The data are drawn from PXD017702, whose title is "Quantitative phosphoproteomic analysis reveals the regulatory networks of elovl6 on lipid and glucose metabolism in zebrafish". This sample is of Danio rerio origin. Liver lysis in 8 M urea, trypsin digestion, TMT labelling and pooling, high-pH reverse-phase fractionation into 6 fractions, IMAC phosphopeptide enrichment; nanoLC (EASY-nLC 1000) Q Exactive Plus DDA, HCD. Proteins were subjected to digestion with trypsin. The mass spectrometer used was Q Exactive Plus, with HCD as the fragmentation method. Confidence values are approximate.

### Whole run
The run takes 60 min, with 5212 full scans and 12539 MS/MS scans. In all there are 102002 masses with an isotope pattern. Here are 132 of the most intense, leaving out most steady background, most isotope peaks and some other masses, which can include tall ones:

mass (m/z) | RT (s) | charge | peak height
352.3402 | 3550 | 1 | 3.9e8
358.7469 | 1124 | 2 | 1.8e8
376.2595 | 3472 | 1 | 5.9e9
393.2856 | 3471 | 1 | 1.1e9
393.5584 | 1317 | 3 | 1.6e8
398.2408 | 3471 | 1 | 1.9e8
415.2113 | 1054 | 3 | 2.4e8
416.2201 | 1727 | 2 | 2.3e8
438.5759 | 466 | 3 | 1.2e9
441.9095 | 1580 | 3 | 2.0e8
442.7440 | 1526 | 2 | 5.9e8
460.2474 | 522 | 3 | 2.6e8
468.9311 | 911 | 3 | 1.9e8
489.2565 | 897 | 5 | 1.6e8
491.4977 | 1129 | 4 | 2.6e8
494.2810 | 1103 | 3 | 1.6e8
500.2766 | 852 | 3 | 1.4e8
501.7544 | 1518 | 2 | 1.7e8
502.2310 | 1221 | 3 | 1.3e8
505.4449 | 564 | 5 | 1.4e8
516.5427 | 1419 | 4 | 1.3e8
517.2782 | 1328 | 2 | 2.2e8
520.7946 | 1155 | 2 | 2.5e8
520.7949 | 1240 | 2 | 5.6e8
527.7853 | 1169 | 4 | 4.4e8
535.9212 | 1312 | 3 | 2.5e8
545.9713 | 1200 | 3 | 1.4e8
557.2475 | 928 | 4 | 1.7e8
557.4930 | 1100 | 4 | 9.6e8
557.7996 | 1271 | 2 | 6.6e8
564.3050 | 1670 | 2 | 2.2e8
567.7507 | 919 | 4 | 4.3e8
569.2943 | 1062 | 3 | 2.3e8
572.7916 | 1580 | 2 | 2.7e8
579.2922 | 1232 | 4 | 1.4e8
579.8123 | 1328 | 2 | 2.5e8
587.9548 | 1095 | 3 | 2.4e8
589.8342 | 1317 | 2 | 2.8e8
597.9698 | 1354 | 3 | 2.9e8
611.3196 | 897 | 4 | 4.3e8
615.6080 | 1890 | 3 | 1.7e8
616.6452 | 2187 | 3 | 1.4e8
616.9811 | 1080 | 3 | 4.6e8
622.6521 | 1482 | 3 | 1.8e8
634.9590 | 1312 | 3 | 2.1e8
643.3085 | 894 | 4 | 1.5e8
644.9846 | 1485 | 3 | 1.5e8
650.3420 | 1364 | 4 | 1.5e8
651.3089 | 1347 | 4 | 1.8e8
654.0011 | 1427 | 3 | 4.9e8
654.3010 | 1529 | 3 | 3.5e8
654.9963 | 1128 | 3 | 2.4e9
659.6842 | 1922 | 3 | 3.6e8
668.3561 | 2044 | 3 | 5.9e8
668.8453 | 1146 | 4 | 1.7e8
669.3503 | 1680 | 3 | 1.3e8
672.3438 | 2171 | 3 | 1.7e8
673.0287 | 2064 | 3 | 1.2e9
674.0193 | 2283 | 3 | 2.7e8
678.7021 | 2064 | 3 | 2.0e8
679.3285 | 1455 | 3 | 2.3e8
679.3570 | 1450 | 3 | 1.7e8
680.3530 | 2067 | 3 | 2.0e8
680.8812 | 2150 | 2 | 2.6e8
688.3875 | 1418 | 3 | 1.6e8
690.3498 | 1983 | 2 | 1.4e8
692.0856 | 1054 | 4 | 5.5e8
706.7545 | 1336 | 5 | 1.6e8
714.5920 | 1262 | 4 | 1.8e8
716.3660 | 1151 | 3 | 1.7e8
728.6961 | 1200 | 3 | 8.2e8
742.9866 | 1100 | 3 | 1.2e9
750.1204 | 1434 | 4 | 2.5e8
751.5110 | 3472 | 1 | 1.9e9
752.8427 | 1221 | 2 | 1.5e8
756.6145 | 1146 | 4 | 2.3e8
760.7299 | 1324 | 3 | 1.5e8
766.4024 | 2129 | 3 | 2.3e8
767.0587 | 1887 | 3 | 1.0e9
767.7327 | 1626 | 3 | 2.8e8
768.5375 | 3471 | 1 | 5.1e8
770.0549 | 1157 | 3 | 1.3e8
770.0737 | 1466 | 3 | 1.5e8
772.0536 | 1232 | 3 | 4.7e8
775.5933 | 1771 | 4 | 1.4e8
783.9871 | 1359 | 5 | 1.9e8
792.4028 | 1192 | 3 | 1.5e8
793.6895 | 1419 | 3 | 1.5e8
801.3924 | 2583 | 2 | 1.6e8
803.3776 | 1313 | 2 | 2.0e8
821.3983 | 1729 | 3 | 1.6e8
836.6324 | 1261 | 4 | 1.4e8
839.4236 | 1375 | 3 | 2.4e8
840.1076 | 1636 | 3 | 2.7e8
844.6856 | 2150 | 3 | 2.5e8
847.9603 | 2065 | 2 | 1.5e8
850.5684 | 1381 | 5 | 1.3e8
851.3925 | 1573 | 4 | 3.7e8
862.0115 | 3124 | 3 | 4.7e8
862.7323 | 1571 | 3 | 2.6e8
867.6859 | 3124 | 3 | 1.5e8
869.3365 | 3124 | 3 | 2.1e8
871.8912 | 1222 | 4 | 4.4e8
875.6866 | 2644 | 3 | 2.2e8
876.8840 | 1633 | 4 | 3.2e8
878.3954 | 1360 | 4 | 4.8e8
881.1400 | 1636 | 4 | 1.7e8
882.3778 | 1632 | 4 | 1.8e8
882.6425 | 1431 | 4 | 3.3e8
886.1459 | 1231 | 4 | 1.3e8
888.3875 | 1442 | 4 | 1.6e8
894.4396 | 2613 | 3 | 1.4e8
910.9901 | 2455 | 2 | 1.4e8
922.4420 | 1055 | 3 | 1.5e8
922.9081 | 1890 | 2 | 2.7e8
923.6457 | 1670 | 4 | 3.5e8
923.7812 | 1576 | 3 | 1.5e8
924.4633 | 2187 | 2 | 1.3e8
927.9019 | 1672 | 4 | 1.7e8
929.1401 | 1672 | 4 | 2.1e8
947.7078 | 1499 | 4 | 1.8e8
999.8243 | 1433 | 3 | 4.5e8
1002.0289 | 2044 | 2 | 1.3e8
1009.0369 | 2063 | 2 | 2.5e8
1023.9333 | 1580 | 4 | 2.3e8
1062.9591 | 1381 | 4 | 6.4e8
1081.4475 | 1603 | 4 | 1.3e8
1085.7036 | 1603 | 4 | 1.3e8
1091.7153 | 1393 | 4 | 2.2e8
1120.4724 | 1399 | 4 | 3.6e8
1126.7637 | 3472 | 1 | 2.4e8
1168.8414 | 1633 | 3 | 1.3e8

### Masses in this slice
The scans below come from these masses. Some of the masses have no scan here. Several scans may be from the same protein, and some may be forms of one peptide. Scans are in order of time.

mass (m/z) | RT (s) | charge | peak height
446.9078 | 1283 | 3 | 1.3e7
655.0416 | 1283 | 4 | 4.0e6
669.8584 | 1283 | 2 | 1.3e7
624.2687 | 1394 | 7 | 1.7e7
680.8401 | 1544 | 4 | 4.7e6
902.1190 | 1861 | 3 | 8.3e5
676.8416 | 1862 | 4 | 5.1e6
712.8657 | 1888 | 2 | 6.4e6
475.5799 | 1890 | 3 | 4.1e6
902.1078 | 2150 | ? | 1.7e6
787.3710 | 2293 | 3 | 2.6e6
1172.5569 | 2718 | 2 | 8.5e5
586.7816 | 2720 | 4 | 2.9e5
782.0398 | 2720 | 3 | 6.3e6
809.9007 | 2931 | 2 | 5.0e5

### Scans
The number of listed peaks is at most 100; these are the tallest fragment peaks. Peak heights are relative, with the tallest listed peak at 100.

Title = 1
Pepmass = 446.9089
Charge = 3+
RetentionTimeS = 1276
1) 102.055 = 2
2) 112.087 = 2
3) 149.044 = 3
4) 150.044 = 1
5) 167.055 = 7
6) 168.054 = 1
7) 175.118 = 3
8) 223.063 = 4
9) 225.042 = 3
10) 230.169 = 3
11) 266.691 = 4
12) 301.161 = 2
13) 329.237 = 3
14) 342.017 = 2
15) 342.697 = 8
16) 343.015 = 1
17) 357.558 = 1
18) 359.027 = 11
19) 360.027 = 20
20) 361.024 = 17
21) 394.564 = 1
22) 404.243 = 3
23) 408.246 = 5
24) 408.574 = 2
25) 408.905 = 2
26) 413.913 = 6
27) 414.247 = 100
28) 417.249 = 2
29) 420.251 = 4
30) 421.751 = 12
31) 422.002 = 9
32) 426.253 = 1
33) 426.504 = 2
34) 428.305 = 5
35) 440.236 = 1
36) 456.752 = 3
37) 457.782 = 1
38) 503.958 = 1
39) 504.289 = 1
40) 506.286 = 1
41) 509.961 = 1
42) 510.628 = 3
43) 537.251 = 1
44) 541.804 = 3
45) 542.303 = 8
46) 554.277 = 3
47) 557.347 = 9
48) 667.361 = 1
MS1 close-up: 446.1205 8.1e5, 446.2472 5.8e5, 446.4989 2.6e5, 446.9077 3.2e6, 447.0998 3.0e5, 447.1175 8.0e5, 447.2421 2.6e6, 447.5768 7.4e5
Best match: [TMT6plex]-VVELNRGS[Phospho]R
Conf.: firm, 98%
Source protein: Transient receptor potential cation channel subfamily V member 4 isoform X1 (trpv4, A0A8M2BCH8)
Peak assignments:
* 175.118 = y1
* 329.237 = b1
* 428.305 = b2
* 557.347 = b3
* 301.161 = y3-H3PO4
* 342.697 = y6-H3PO4^2
* 456.752 = y8-H3PO4^2
* 414.247 = precursor-H3PO4^3
* 102.055 = E immonium
* 112.087 = R-NH3 immonium
* 230.169 = intact tag

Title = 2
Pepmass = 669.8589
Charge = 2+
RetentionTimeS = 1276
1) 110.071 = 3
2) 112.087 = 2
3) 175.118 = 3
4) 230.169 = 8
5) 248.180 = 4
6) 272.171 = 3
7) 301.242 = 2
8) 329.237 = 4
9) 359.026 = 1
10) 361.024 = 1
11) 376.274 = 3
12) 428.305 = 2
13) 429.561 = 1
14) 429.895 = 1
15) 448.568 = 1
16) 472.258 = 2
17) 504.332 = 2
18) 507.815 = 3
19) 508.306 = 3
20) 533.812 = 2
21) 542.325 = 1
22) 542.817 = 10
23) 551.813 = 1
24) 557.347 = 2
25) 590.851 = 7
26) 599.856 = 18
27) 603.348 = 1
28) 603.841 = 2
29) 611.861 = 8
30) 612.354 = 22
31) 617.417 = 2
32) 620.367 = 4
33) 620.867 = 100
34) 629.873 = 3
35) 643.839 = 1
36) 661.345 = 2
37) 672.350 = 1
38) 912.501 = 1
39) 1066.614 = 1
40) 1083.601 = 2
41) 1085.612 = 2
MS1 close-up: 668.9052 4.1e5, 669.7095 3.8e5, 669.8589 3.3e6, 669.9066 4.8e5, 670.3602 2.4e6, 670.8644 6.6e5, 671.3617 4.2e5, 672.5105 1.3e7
The same neutral mass as scan 1, in a different charge state and at about the same time. Recurring here: scan 1's b1, b2, b3 and y1.
Best match: [TMT6plex]-VVELNRGS[Phospho]R
Conf.: firm, 98%
Source protein: Transient receptor potential cation channel subfamily V member 4 isoform X1 (trpv4, A0A8M2BCH8)
Peak assignments:
* 175.118 = y1
* 329.237 = b1
* 428.305 = b2
* 557.347 = b3
* 912.501 = y8-H3PO4
* 1066.614 = b8-H3PO4
* 533.812 = b8-H3PO4^2
* 301.242 = a1
* 620.867 = precursor-H3PO4^2
* 661.345 = precursor-NH3^2
* 112.087 = R-NH3 immonium
* 230.169 = intact tag

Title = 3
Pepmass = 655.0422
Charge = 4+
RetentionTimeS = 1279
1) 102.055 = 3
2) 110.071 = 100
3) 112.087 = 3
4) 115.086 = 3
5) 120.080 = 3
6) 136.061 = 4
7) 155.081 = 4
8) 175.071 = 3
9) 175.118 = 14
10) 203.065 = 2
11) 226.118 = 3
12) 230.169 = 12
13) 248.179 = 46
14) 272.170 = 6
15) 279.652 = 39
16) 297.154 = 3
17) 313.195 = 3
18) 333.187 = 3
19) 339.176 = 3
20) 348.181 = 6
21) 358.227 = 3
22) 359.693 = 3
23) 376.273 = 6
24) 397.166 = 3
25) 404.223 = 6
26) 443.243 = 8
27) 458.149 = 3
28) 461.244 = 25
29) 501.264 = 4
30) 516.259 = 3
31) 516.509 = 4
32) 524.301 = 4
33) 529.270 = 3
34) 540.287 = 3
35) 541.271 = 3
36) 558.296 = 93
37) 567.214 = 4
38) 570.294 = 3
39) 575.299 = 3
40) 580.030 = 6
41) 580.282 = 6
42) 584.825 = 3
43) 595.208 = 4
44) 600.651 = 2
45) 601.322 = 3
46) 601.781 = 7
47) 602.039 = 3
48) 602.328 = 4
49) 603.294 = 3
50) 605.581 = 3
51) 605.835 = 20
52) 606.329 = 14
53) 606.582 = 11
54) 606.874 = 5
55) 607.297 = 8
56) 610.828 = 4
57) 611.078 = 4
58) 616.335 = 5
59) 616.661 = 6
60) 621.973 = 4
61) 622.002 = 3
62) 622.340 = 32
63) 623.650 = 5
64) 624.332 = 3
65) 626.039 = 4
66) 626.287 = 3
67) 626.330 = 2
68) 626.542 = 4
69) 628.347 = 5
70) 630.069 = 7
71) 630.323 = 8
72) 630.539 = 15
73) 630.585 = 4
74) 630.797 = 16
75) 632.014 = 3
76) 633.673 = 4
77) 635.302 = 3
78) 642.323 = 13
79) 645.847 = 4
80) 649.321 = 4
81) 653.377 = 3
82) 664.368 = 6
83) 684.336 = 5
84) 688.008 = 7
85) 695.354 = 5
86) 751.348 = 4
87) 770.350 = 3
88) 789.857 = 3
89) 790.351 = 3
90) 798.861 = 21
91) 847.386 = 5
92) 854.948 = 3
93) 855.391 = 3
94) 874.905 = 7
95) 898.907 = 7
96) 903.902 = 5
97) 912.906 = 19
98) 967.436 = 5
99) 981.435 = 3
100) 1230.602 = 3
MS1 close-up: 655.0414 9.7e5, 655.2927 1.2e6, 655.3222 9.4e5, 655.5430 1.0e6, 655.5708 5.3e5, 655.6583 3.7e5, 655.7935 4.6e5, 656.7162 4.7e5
Best match: [TMT6plex]-DSGSEHGGFAT[Phospho]GPGAGPMHPGAASR
Conf.: speculative, 35%
Alternative assignments: [TMT6plex]-DSGS[Phospho]EHGGFATGPGAGPMHPGAASR (speculative, 30%); [TMT6plex]-DS[Phospho]GSEHGGFATGPGAGPMHPGAASR (speculative, 20%)
These differ only in where the modification sits.
Source protein: Purine-rich element-binding protein Ab (purab, A0A0R4I9N0)
Peak assignments (first sequence):
* 175.118 = y1
* 333.187 = y3
* 404.223 = y4
* 461.244 = y5
* 558.296 = y6
* 279.652 = y6^2
* 695.354 = y7
* 348.181 = y7^2
* 603.294 = y13^2
* 540.287 = y6-H2O
* 541.271 = y6-NH3
* 339.176 = y7-H2O^2
* 770.350 = b15-H3PO4^2
* 798.861 = b16-H3PO4^2
* 847.386 = b17-H3PO4^2
* 912.906 = b18-H3PO4^2
* 981.435 = b19-H3PO4^2
* 630.539 = precursor-H3PO4^4
* 155.081 = internal GP
* 226.118 = internal PGA
* 297.154 = internal PGAA
* 102.055 = E immonium
* 110.071 = H immonium
* 112.087 = R-NH3 immonium
* 120.080 = F immonium
* 230.169 = intact tag

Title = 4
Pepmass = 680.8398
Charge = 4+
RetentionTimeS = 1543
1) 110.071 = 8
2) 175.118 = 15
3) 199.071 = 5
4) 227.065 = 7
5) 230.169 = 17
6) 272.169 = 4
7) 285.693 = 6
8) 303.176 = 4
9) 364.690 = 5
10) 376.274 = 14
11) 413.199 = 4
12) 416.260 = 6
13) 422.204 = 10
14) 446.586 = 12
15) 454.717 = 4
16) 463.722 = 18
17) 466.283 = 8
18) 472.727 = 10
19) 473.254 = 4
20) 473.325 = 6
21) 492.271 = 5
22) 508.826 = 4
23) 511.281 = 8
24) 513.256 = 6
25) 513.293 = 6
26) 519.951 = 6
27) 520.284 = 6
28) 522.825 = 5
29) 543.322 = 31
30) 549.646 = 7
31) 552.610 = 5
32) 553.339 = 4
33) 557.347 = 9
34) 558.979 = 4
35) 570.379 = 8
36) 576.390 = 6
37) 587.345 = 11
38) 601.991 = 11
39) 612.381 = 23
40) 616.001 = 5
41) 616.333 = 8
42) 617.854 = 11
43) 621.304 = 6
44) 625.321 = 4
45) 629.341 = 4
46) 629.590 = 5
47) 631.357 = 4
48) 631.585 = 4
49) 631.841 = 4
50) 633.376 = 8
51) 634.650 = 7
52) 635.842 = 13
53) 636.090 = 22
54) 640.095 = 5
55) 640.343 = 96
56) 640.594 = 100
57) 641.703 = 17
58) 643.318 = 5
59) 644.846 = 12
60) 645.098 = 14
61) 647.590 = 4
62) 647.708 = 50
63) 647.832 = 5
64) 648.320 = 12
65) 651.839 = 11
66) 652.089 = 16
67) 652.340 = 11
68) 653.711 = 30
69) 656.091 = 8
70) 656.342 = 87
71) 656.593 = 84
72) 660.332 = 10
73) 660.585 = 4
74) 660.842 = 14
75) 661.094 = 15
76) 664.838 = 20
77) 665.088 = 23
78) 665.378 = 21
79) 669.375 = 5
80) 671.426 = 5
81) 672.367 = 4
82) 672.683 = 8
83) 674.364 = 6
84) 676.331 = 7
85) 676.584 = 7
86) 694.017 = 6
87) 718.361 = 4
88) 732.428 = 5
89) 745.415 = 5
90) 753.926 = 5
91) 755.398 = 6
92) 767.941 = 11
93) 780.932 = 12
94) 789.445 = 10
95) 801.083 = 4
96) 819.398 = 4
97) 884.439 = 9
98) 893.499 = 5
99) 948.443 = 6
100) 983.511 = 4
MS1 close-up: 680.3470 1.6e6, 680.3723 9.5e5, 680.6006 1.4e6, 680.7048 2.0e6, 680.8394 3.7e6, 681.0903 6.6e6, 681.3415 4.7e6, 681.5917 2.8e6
Best match: [TMT6plex]-VVELNRGS[Phospho]RDHTVEM[Oxidation]EPLTGR
Conf.: good, 90%
Source protein: Transient receptor potential cation channel subfamily V member 4 isoform X1 (trpv4, A0A8M2BCH8)
Peak assignments:
* 175.118 = y1
* 543.322 = y5
* 272.169 = y5^2
* 672.367 = y6
* 819.398 = y7
* 948.443 = y8
* 643.318 = y11^2
* 557.347 = b3
* 660.842 = b9^2
* 718.361 = b10^2
* 634.650 = b14^3
* 755.398 = y7-CH4SO
* 884.439 = y8-CH4SO
* 983.511 = y9-CH4SO
* 651.839 = b9-H2O^2
* 652.340 = b9-NH3^2
* 669.375 = b10-H3PO4^2
* 656.342 = precursor-H3PO4^4
* 664.838 = precursor-CH4SO^4
* 676.331 = precursor-H2O^4
* 676.584 = precursor-NH3^4
* 110.071 = H immonium
* 230.169 = intact tag
* 656.593 = precursor-H3PO4^4 iso1
* 665.088 = precursor-CH4SO^4 iso1

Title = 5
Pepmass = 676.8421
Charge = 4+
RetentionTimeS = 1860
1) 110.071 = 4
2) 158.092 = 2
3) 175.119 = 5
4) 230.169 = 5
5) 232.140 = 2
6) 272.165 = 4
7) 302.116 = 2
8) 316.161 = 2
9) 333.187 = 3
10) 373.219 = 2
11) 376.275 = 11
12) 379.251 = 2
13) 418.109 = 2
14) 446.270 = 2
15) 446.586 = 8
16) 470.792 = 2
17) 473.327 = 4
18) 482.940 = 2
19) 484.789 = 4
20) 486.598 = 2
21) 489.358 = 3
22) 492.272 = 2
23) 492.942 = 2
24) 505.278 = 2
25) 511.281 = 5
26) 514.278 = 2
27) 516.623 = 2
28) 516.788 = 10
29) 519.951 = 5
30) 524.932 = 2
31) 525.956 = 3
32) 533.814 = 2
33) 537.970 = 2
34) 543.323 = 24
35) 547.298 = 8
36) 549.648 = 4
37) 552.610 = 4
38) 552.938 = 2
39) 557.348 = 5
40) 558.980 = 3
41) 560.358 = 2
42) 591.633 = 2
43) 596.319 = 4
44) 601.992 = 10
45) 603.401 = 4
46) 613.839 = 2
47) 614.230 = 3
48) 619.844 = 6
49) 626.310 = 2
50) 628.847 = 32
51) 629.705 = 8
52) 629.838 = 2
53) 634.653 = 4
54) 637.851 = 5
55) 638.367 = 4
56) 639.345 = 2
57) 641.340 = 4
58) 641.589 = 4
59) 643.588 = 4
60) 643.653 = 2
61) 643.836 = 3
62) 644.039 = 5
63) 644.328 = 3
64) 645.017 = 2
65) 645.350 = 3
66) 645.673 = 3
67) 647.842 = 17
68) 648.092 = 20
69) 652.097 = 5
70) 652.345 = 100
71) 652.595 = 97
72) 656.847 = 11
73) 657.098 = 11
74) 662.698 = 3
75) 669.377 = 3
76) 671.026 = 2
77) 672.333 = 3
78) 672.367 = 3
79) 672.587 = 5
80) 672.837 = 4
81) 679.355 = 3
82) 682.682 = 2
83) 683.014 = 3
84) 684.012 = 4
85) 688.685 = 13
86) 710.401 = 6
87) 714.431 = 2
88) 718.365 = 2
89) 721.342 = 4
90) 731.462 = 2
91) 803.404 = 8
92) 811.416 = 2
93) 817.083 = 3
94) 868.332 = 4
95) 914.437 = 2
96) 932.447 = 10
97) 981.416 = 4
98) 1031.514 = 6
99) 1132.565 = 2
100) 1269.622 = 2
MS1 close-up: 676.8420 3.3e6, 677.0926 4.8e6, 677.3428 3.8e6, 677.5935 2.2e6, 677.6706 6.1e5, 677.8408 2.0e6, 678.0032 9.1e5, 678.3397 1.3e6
Relative to scan 4, this peptide measures about 15.99 Da lighter. The peaks in common include scan 4's b3, b10^2, b14^3, y1, y5, y5^2 and y6. Shifted by that mass: scan 4's y7 to 803.404, y8 to 932.447.
Best match: [TMT6plex]-VVELNRGS[Phospho]RDHTVEMEPLTGR
Conf.: firm, 99%
Source protein: Transient receptor potential cation channel subfamily V member 4 isoform X1 (trpv4, A0A8M2BCH8)
Peak assignments:
* 175.119 = y1
* 232.140 = y2
* 333.187 = y3
* 446.270 = y4
* 543.323 = y5
* 272.165 = y5^2
* 672.367 = y6
* 803.404 = y7
* 932.447 = y8
* 1031.514 = y9
* 1132.565 = y10
* 1269.622 = y11
* 557.348 = b3
* 470.792 = b6^2
* 718.365 = b10^2
* 524.932 = b11^3
* 591.633 = b13^3
* 634.653 = b14^3
* 721.342 = b16^3
* 158.092 = y1-NH3
* 316.161 = y3-NH3
* 914.437 = y8-H2O
* 626.310 = y11-H2O^2
* 533.814 = b8-H3PO4^2
* 669.377 = b10-H3PO4^2
* 652.345 = precursor-H3PO4^4
* 672.333 = precursor-H2O^4
* 672.587 = precursor-NH3^4
* 110.071 = H immonium
* 230.169 = intact tag
* 652.595 = precursor-H3PO4^4 iso1
* 672.837 = precursor-NH3^4 iso1

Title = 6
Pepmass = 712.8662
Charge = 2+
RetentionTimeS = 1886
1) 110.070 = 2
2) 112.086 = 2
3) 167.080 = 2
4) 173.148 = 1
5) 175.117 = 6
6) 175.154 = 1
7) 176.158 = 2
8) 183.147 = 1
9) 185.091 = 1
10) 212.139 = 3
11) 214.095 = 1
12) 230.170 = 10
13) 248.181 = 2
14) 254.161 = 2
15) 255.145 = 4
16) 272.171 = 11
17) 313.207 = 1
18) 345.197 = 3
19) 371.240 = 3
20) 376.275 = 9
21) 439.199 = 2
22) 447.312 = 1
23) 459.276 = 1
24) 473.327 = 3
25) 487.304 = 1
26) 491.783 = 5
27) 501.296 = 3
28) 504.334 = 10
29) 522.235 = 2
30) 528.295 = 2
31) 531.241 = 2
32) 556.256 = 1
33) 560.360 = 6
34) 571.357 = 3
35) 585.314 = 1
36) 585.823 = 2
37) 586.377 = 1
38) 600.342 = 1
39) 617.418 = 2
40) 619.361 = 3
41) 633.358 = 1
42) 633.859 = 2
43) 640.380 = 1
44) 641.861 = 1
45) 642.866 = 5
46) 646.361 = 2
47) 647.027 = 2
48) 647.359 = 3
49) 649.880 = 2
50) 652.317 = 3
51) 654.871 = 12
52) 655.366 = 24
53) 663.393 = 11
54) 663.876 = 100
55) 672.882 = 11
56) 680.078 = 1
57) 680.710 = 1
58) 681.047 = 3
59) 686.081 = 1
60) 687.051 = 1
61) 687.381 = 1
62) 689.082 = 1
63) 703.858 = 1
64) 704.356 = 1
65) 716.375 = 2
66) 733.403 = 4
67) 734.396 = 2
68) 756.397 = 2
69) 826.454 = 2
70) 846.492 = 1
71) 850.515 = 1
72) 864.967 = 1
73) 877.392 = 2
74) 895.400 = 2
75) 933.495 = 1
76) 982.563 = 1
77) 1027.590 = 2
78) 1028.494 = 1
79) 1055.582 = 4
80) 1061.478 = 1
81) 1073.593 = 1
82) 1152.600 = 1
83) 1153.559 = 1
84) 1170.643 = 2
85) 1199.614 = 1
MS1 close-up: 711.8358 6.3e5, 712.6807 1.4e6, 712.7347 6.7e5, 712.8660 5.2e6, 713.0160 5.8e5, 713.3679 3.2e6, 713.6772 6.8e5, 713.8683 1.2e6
Best match: [TMT6plex]-DRWS[Phospho]TVVPR
Conf.: firm, 98%
Source protein: Transient receptor potential cation channel subfamily V member 4 isoform X1 (trpv4, A0A8M2BCH8)
Peak assignments:
* 175.117 = y1
* 272.171 = y2
* 371.240 = y3
* 571.357 = y5
* 345.197 = b1
* 501.296 = b2
* 687.381 = b3
* 1153.559 = b7
* 254.161 = y2-H2O
* 255.145 = y2-NH3
* 640.380 = y6-H3PO4
* 826.454 = y7-H3PO4
* 982.563 = y8-H3PO4
* 491.783 = y8-H3PO4^2
* 756.397 = b4-H3PO4
* 1055.582 = b7-H3PO4
* 528.295 = b7-H3PO4^2
* 663.876 = precursor-H3PO4^2
* 703.858 = precursor-H2O^2
* 704.356 = precursor-NH3^2
* 112.086 = R-NH3 immonium
* 230.170 = intact tag

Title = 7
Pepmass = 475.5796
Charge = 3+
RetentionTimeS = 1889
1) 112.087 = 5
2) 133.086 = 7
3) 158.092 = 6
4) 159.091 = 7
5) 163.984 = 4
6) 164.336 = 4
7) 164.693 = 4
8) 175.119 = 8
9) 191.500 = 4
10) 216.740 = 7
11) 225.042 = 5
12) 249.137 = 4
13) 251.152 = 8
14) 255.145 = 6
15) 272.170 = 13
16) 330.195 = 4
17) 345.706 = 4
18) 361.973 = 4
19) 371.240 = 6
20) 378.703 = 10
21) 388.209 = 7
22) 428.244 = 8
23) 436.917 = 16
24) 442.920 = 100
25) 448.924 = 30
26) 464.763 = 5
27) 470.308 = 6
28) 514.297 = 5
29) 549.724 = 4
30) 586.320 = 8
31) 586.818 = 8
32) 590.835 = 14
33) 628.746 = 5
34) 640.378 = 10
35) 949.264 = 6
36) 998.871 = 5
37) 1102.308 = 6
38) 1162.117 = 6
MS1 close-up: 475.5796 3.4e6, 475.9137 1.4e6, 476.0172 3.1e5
The same neutral mass as scan 6, at another charge and at about the same time. Recurring here: scan 6's y1, y2 and y3.
Best match: [TMT6plex]-DRWS[Phospho]TVVPR
Conf.: good, 90%
Alternative assignments: [TMT6plex]-DRWST[Phospho]VVPR (speculative, 5%)
These differ only in where the modification sits.
Source protein: Transient receptor potential cation channel subfamily V member 4 isoform X1 (trpv4, A0A8M2BCH8)
Peak assignments (first sequence):
* 175.119 = y1
* 272.170 = y2
* 371.240 = y3
* 470.308 = y4
* 251.152 = b2^2
* 158.092 = y1-NH3
* 255.145 = y2-NH3
* 640.378 = y6-H3PO4
* 378.703 = b4-H3PO4^2
* 442.920 = precursor-H3PO4^3
* 112.087 = R-NH3 immonium
* 159.091 = W immonium

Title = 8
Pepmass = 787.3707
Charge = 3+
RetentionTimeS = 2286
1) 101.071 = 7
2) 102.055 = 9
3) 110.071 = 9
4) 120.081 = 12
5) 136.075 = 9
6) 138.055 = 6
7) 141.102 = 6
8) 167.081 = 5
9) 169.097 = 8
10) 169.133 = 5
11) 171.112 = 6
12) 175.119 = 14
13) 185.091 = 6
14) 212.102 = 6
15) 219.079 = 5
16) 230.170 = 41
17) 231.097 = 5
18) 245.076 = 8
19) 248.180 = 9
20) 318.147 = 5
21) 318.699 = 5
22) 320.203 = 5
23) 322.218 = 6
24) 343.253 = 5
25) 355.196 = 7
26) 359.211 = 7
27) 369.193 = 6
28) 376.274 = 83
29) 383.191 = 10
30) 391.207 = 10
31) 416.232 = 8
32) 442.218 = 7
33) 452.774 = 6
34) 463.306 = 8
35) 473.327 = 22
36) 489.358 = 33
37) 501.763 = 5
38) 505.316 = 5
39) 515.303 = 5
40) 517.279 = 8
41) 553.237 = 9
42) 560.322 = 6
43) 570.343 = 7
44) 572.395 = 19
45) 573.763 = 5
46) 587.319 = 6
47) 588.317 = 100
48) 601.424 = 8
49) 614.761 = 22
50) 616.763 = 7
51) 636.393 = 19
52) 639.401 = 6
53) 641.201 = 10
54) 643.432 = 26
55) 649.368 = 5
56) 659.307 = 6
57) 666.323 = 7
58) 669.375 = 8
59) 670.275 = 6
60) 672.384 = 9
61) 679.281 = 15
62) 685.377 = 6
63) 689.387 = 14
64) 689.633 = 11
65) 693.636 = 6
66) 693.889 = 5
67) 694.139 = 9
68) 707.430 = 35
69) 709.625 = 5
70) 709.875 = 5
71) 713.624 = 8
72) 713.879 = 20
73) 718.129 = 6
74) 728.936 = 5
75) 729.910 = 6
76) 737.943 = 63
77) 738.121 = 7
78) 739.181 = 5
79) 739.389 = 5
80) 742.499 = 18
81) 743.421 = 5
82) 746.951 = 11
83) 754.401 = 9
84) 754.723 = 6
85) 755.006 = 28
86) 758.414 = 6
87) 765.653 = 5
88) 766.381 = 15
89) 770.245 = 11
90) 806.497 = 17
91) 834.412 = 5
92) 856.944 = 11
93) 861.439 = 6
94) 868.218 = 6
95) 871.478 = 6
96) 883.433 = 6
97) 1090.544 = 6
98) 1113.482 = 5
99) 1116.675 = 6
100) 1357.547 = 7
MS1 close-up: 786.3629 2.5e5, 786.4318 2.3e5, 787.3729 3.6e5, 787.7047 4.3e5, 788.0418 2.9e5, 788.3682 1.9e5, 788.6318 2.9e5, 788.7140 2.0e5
Best match: [TMT6plex]-ADTAPS[Phospho]EDDDEVVAM[Oxidation]IK[TMT6plex]
Conf.: firm, 99%
Source protein: NFU1 iron-sulfur cluster scaffold homolog, mitochondrial isoform X1 (nfu1, A0AC58G6J7)
Peak assignments:
* 376.274 = y1
* 489.358 = y2
* 636.393 = y3
* 318.699 = y3^2
* 707.430 = y4
* 806.497 = y5
* 416.232 = b2
* 517.279 = b3
* 588.317 = b4
* 572.395 = y3-CH4SO
* 643.432 = y4-CH4SO
* 742.499 = y5-CH4SO
* 883.433 = b7-H3PO4
* 1113.482 = b9-H3PO4
* 1357.547 = b11-H3PO4
* 560.322 = a4
* 318.147 = internal VAM[Oxidation]
* 739.181 = internal PS[Phospho]EDDD
* 102.055 = E immonium
* 230.170 = intact tag

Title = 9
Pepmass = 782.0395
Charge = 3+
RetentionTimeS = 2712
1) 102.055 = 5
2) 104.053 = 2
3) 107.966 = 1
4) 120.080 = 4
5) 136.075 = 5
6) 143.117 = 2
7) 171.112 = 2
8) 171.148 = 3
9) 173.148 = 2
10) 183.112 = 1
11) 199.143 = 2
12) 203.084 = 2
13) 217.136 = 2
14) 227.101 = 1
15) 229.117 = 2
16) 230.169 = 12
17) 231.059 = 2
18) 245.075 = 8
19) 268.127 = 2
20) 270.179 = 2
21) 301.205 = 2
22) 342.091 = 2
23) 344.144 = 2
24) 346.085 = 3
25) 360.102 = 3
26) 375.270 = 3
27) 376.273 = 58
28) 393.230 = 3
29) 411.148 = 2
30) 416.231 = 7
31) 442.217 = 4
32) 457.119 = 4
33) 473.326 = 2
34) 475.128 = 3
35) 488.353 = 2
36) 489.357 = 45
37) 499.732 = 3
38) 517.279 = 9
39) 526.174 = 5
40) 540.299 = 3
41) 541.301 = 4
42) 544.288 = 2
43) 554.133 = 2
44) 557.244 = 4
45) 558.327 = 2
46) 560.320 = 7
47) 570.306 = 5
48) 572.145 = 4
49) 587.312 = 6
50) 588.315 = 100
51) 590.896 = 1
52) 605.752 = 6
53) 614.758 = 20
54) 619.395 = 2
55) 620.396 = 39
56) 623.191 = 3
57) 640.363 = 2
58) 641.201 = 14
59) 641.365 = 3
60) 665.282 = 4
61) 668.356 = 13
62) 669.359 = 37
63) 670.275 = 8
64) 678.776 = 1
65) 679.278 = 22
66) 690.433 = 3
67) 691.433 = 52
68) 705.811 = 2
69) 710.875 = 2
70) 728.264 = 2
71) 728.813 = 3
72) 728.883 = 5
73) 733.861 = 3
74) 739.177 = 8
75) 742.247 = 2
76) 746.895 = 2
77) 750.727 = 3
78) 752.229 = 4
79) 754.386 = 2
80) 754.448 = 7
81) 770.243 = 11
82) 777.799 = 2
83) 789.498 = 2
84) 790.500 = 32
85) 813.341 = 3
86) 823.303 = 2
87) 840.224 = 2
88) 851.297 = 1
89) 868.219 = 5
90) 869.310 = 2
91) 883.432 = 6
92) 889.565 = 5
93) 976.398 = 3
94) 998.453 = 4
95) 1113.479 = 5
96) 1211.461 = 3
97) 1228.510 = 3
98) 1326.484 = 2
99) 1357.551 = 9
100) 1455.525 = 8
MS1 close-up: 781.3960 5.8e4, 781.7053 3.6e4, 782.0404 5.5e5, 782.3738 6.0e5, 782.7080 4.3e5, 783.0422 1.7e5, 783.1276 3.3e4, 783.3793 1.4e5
Compared with scan 8, the neutral mass is about 15.99 Da lighter. Shared peaks include that scan's b2, b3, b4, y1 and y2. Shifted by that mass: that scan's y3 to 620.396, y4 to 691.433, y5 to 790.500.
Best match: [TMT6plex]-ADTAPS[Phospho]EDDDEVVAMIK[TMT6plex]
Conf.: firm, 99%
Source protein: NFU1 iron-sulfur cluster scaffold homolog, mitochondrial isoform X1 (nfu1, A0AC58G6J7)
Peak assignments:
* 376.273 = y1
* 489.357 = y2
* 620.396 = y3
* 691.433 = y4
* 790.500 = y5
* 889.565 = y6
* 301.205 = b1
* 416.231 = b2
* 517.279 = b3
* 588.315 = b4
* 1211.461 = b9
* 1326.484 = b10
* 1455.525 = b11
* 570.306 = b4-H2O
* 754.386 = b6-H3PO4
* 883.432 = b7-H3PO4
* 998.453 = b8-H3PO4
* 1113.479 = b9-H3PO4
* 1228.510 = b10-H3PO4
* 1357.551 = b11-H3PO4
* 560.320 = a4
* 143.117 = internal VA-CO
* 171.112 = internal VA
* 171.148 = internal VV-CO
* 199.143 = internal VV
* 203.084 = internal AM
* 229.117 = internal EV
* 231.059 = internal DD
* 245.075 = internal ED
* 270.179 = internal VVA
* 342.091 = internal EDD-H2O
* 344.144 = internal DEV
* 346.085 = internal DDD
* 360.102 = internal EDD
* 475.128 = internal EDDD
* 739.177 = internal PS[Phospho]EDDD
* 102.055 = E immonium
* 104.053 = M immonium
* 230.169 = intact tag

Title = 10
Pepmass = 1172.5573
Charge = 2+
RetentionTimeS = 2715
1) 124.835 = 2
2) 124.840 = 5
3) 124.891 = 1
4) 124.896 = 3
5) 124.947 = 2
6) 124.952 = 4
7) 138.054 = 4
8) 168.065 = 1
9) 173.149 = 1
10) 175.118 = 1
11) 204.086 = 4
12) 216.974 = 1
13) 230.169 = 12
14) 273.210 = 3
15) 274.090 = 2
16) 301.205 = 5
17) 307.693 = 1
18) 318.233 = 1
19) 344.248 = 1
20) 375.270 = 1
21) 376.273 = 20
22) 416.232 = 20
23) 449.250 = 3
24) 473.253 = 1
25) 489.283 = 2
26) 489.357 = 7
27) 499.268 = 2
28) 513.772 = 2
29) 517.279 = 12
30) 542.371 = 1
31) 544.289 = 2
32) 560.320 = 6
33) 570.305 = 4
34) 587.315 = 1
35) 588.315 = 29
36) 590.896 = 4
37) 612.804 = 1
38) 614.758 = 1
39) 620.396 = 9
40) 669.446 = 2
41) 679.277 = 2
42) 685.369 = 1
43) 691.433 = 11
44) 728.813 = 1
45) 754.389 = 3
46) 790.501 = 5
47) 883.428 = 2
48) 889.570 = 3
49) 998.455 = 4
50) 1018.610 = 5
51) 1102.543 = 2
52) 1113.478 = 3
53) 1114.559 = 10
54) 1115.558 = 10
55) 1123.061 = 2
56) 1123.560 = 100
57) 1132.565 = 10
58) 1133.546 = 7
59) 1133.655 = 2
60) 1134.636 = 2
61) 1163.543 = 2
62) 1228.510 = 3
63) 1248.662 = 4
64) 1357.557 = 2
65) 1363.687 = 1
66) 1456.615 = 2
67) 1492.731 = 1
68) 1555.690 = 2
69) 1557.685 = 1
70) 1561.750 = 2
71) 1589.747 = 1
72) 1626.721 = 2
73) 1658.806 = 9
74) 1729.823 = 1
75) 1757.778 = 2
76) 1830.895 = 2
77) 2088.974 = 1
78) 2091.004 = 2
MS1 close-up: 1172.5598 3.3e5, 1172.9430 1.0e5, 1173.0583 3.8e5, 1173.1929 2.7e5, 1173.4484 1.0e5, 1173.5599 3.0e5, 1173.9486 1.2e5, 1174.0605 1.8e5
The same neutral mass as scan 9, at another charge and at about the same time. The peaks in common include that scan's b3, b4, y1, y2, y3, y4, y5 and y6.
Best match: [TMT6plex]-ADTAPS[Phospho]EDDDEVVAMIK[TMT6plex]
Conf.: firm, 99%
Source protein: NFU1 iron-sulfur cluster scaffold homolog, mitochondrial isoform X1 (nfu1, A0AC58G6J7)
Peak assignments:
* 376.273 = y1
* 489.357 = y2
* 620.396 = y3
* 691.433 = y4
* 790.501 = y5
* 889.570 = y6
* 1018.610 = y7
* 1248.662 = y9
* 1363.687 = y10
* 1492.731 = y11
* 301.205 = b1
* 416.232 = b2
* 517.279 = b3
* 588.315 = b4
* 685.369 = b5
* 1561.750 = y12-H3PO4
* 1658.806 = y13-H3PO4
* 1830.895 = y15-H3PO4
* 499.268 = b3-H2O
* 570.305 = b4-H2O
* 754.389 = b6-H3PO4
* 883.428 = b7-H3PO4
* 998.455 = b8-H3PO4
* 1113.478 = b9-H3PO4
* 1228.510 = b10-H3PO4
* 1357.557 = b11-H3PO4
* 1456.615 = b12-H3PO4
* 1555.690 = b13-H3PO4
* 1626.721 = b14-H3PO4
* 1757.778 = b15-H3PO4
* 273.210 = a1
* 489.283 = a3
* 560.320 = a4
* 1123.560 = precursor-H3PO4^2
* 1163.543 = precursor-H2O^2
* 230.169 = intact tag

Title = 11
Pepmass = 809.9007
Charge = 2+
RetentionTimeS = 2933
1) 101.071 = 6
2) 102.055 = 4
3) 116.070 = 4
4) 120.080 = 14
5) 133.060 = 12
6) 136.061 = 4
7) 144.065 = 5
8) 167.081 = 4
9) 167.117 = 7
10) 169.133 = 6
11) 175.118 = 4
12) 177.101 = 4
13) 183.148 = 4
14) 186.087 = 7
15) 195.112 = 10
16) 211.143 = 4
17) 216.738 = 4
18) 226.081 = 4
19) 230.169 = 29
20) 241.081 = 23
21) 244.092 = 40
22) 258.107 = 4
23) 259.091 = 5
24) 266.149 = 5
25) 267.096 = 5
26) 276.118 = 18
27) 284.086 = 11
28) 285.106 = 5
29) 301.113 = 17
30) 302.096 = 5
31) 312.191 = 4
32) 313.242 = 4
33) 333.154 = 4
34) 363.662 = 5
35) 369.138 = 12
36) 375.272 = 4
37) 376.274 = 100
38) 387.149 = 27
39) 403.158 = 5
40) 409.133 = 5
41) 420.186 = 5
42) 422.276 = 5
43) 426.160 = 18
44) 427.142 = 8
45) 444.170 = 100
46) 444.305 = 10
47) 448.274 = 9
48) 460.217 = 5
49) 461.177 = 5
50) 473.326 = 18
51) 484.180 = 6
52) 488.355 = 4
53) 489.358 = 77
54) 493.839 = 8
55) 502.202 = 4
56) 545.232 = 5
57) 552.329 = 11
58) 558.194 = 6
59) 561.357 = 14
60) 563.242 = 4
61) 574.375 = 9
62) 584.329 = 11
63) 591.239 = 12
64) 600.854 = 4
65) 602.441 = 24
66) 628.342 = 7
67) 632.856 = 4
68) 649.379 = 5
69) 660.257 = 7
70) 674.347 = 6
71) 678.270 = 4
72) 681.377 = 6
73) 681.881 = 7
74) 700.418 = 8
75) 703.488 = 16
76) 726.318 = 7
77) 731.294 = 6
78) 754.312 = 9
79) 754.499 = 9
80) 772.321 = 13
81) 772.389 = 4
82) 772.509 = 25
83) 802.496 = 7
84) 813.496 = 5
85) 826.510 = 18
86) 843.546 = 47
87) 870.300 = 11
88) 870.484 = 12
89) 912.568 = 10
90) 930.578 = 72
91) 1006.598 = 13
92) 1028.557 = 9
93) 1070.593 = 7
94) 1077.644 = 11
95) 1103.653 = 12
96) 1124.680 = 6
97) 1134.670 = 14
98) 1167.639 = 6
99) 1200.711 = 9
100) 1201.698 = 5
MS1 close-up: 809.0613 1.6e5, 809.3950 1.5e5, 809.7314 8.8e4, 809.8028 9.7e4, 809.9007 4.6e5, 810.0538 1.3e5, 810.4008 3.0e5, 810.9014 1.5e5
Best match: [Acetyl]-TDQGFSAS[Phospho]TLLK[TMT6plex]
Conf.: firm, 99%
Source protein: Transient receptor potential cation channel subfamily V member 4 isoform X1 (trpv4, A0A8M2BCH8)
Peak assignments:
* 376.274 = y1
* 489.358 = y2
* 602.441 = y3
* 703.488 = y4
* 870.484 = y5
* 1028.557 = y7
* 144.065 = b1
* 259.091 = b2
* 387.149 = b3
* 444.170 = b4
* 591.239 = b5
* 678.270 = b6
* 772.509 = y5-H3PO4
* 843.546 = y6-H3PO4
* 422.276 = y6-H3PO4^2
* 930.578 = y7-H3PO4
* 1077.644 = y8-H3PO4
* 1134.670 = y9-H3PO4
* 241.081 = b2-H2O
* 369.138 = b3-H2O
* 426.160 = b4-H2O
* 427.142 = b4-NH3
* 660.257 = b6-H2O
* 731.294 = b7-H2O
* 116.070 = a1
* 563.242 = a5
* 186.087 = internal QG
* 244.092 = internal DQ
* 301.113 = internal DQG
* 333.154 = internal QGF
* 420.186 = internal QGFS
* 101.071 = Q immonium
* 120.080 = F immonium
* 230.169 = intact tag

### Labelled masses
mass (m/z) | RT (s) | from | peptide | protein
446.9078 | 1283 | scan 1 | [TMT6plex]-VVELNRGS[Phospho]R | trpv4
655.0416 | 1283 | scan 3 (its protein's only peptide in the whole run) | [TMT6plex]-DSGSEHGGFAT[Phospho]GPGAGPMHPGAASR (site uncertain) | purab (rests on one peptide)
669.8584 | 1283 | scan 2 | [TMT6plex]-VVELNRGS[Phospho]R | trpv4
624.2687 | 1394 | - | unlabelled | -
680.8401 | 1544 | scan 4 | [TMT6plex]-VVELNRGS[Phospho]RDHTVEM[Oxidation]EPLTGR | trpv4
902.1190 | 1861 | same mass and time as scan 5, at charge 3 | [TMT6plex]-VVELNRGS[Phospho]RDHTVEMEPLTGR | trpv4
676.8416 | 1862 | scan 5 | [TMT6plex]-VVELNRGS[Phospho]RDHTVEMEPLTGR | trpv4
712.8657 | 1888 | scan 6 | [TMT6plex]-DRWS[Phospho]TVVPR | trpv4
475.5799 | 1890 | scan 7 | [TMT6plex]-DRWS[Phospho]TVVPR (site uncertain) | trpv4
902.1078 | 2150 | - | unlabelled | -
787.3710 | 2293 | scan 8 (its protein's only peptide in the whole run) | [TMT6plex]-ADTAPS[Phospho]EDDDEVVAM[Oxidation]IK[TMT6plex] | nfu1 (rests on one peptide)
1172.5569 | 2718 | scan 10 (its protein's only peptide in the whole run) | [TMT6plex]-ADTAPS[Phospho]EDDDEVVAMIK[TMT6plex] | nfu1 (rests on one peptide)
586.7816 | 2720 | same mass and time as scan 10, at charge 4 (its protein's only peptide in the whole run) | [TMT6plex]-ADTAPS[Phospho]EDDDEVVAMIK[TMT6plex] | nfu1 (rests on one peptide)
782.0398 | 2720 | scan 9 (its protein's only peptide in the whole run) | [TMT6plex]-ADTAPS[Phospho]EDDDEVVAMIK[TMT6plex] | nfu1 (rests on one peptide)
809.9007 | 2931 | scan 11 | [Acetyl]-TDQGFSAS[Phospho]TLLK[TMT6plex] | trpv4

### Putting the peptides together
- Scans 1, 2, 4, 5, 6, 7 and 11: 4 peptides of Transient receptor potential cation channel subfamily V member 4 isoform X1 (trpv4, A0A8M2BCH8). These scans cover residues 2-13 and 823-852 of its 859 residues.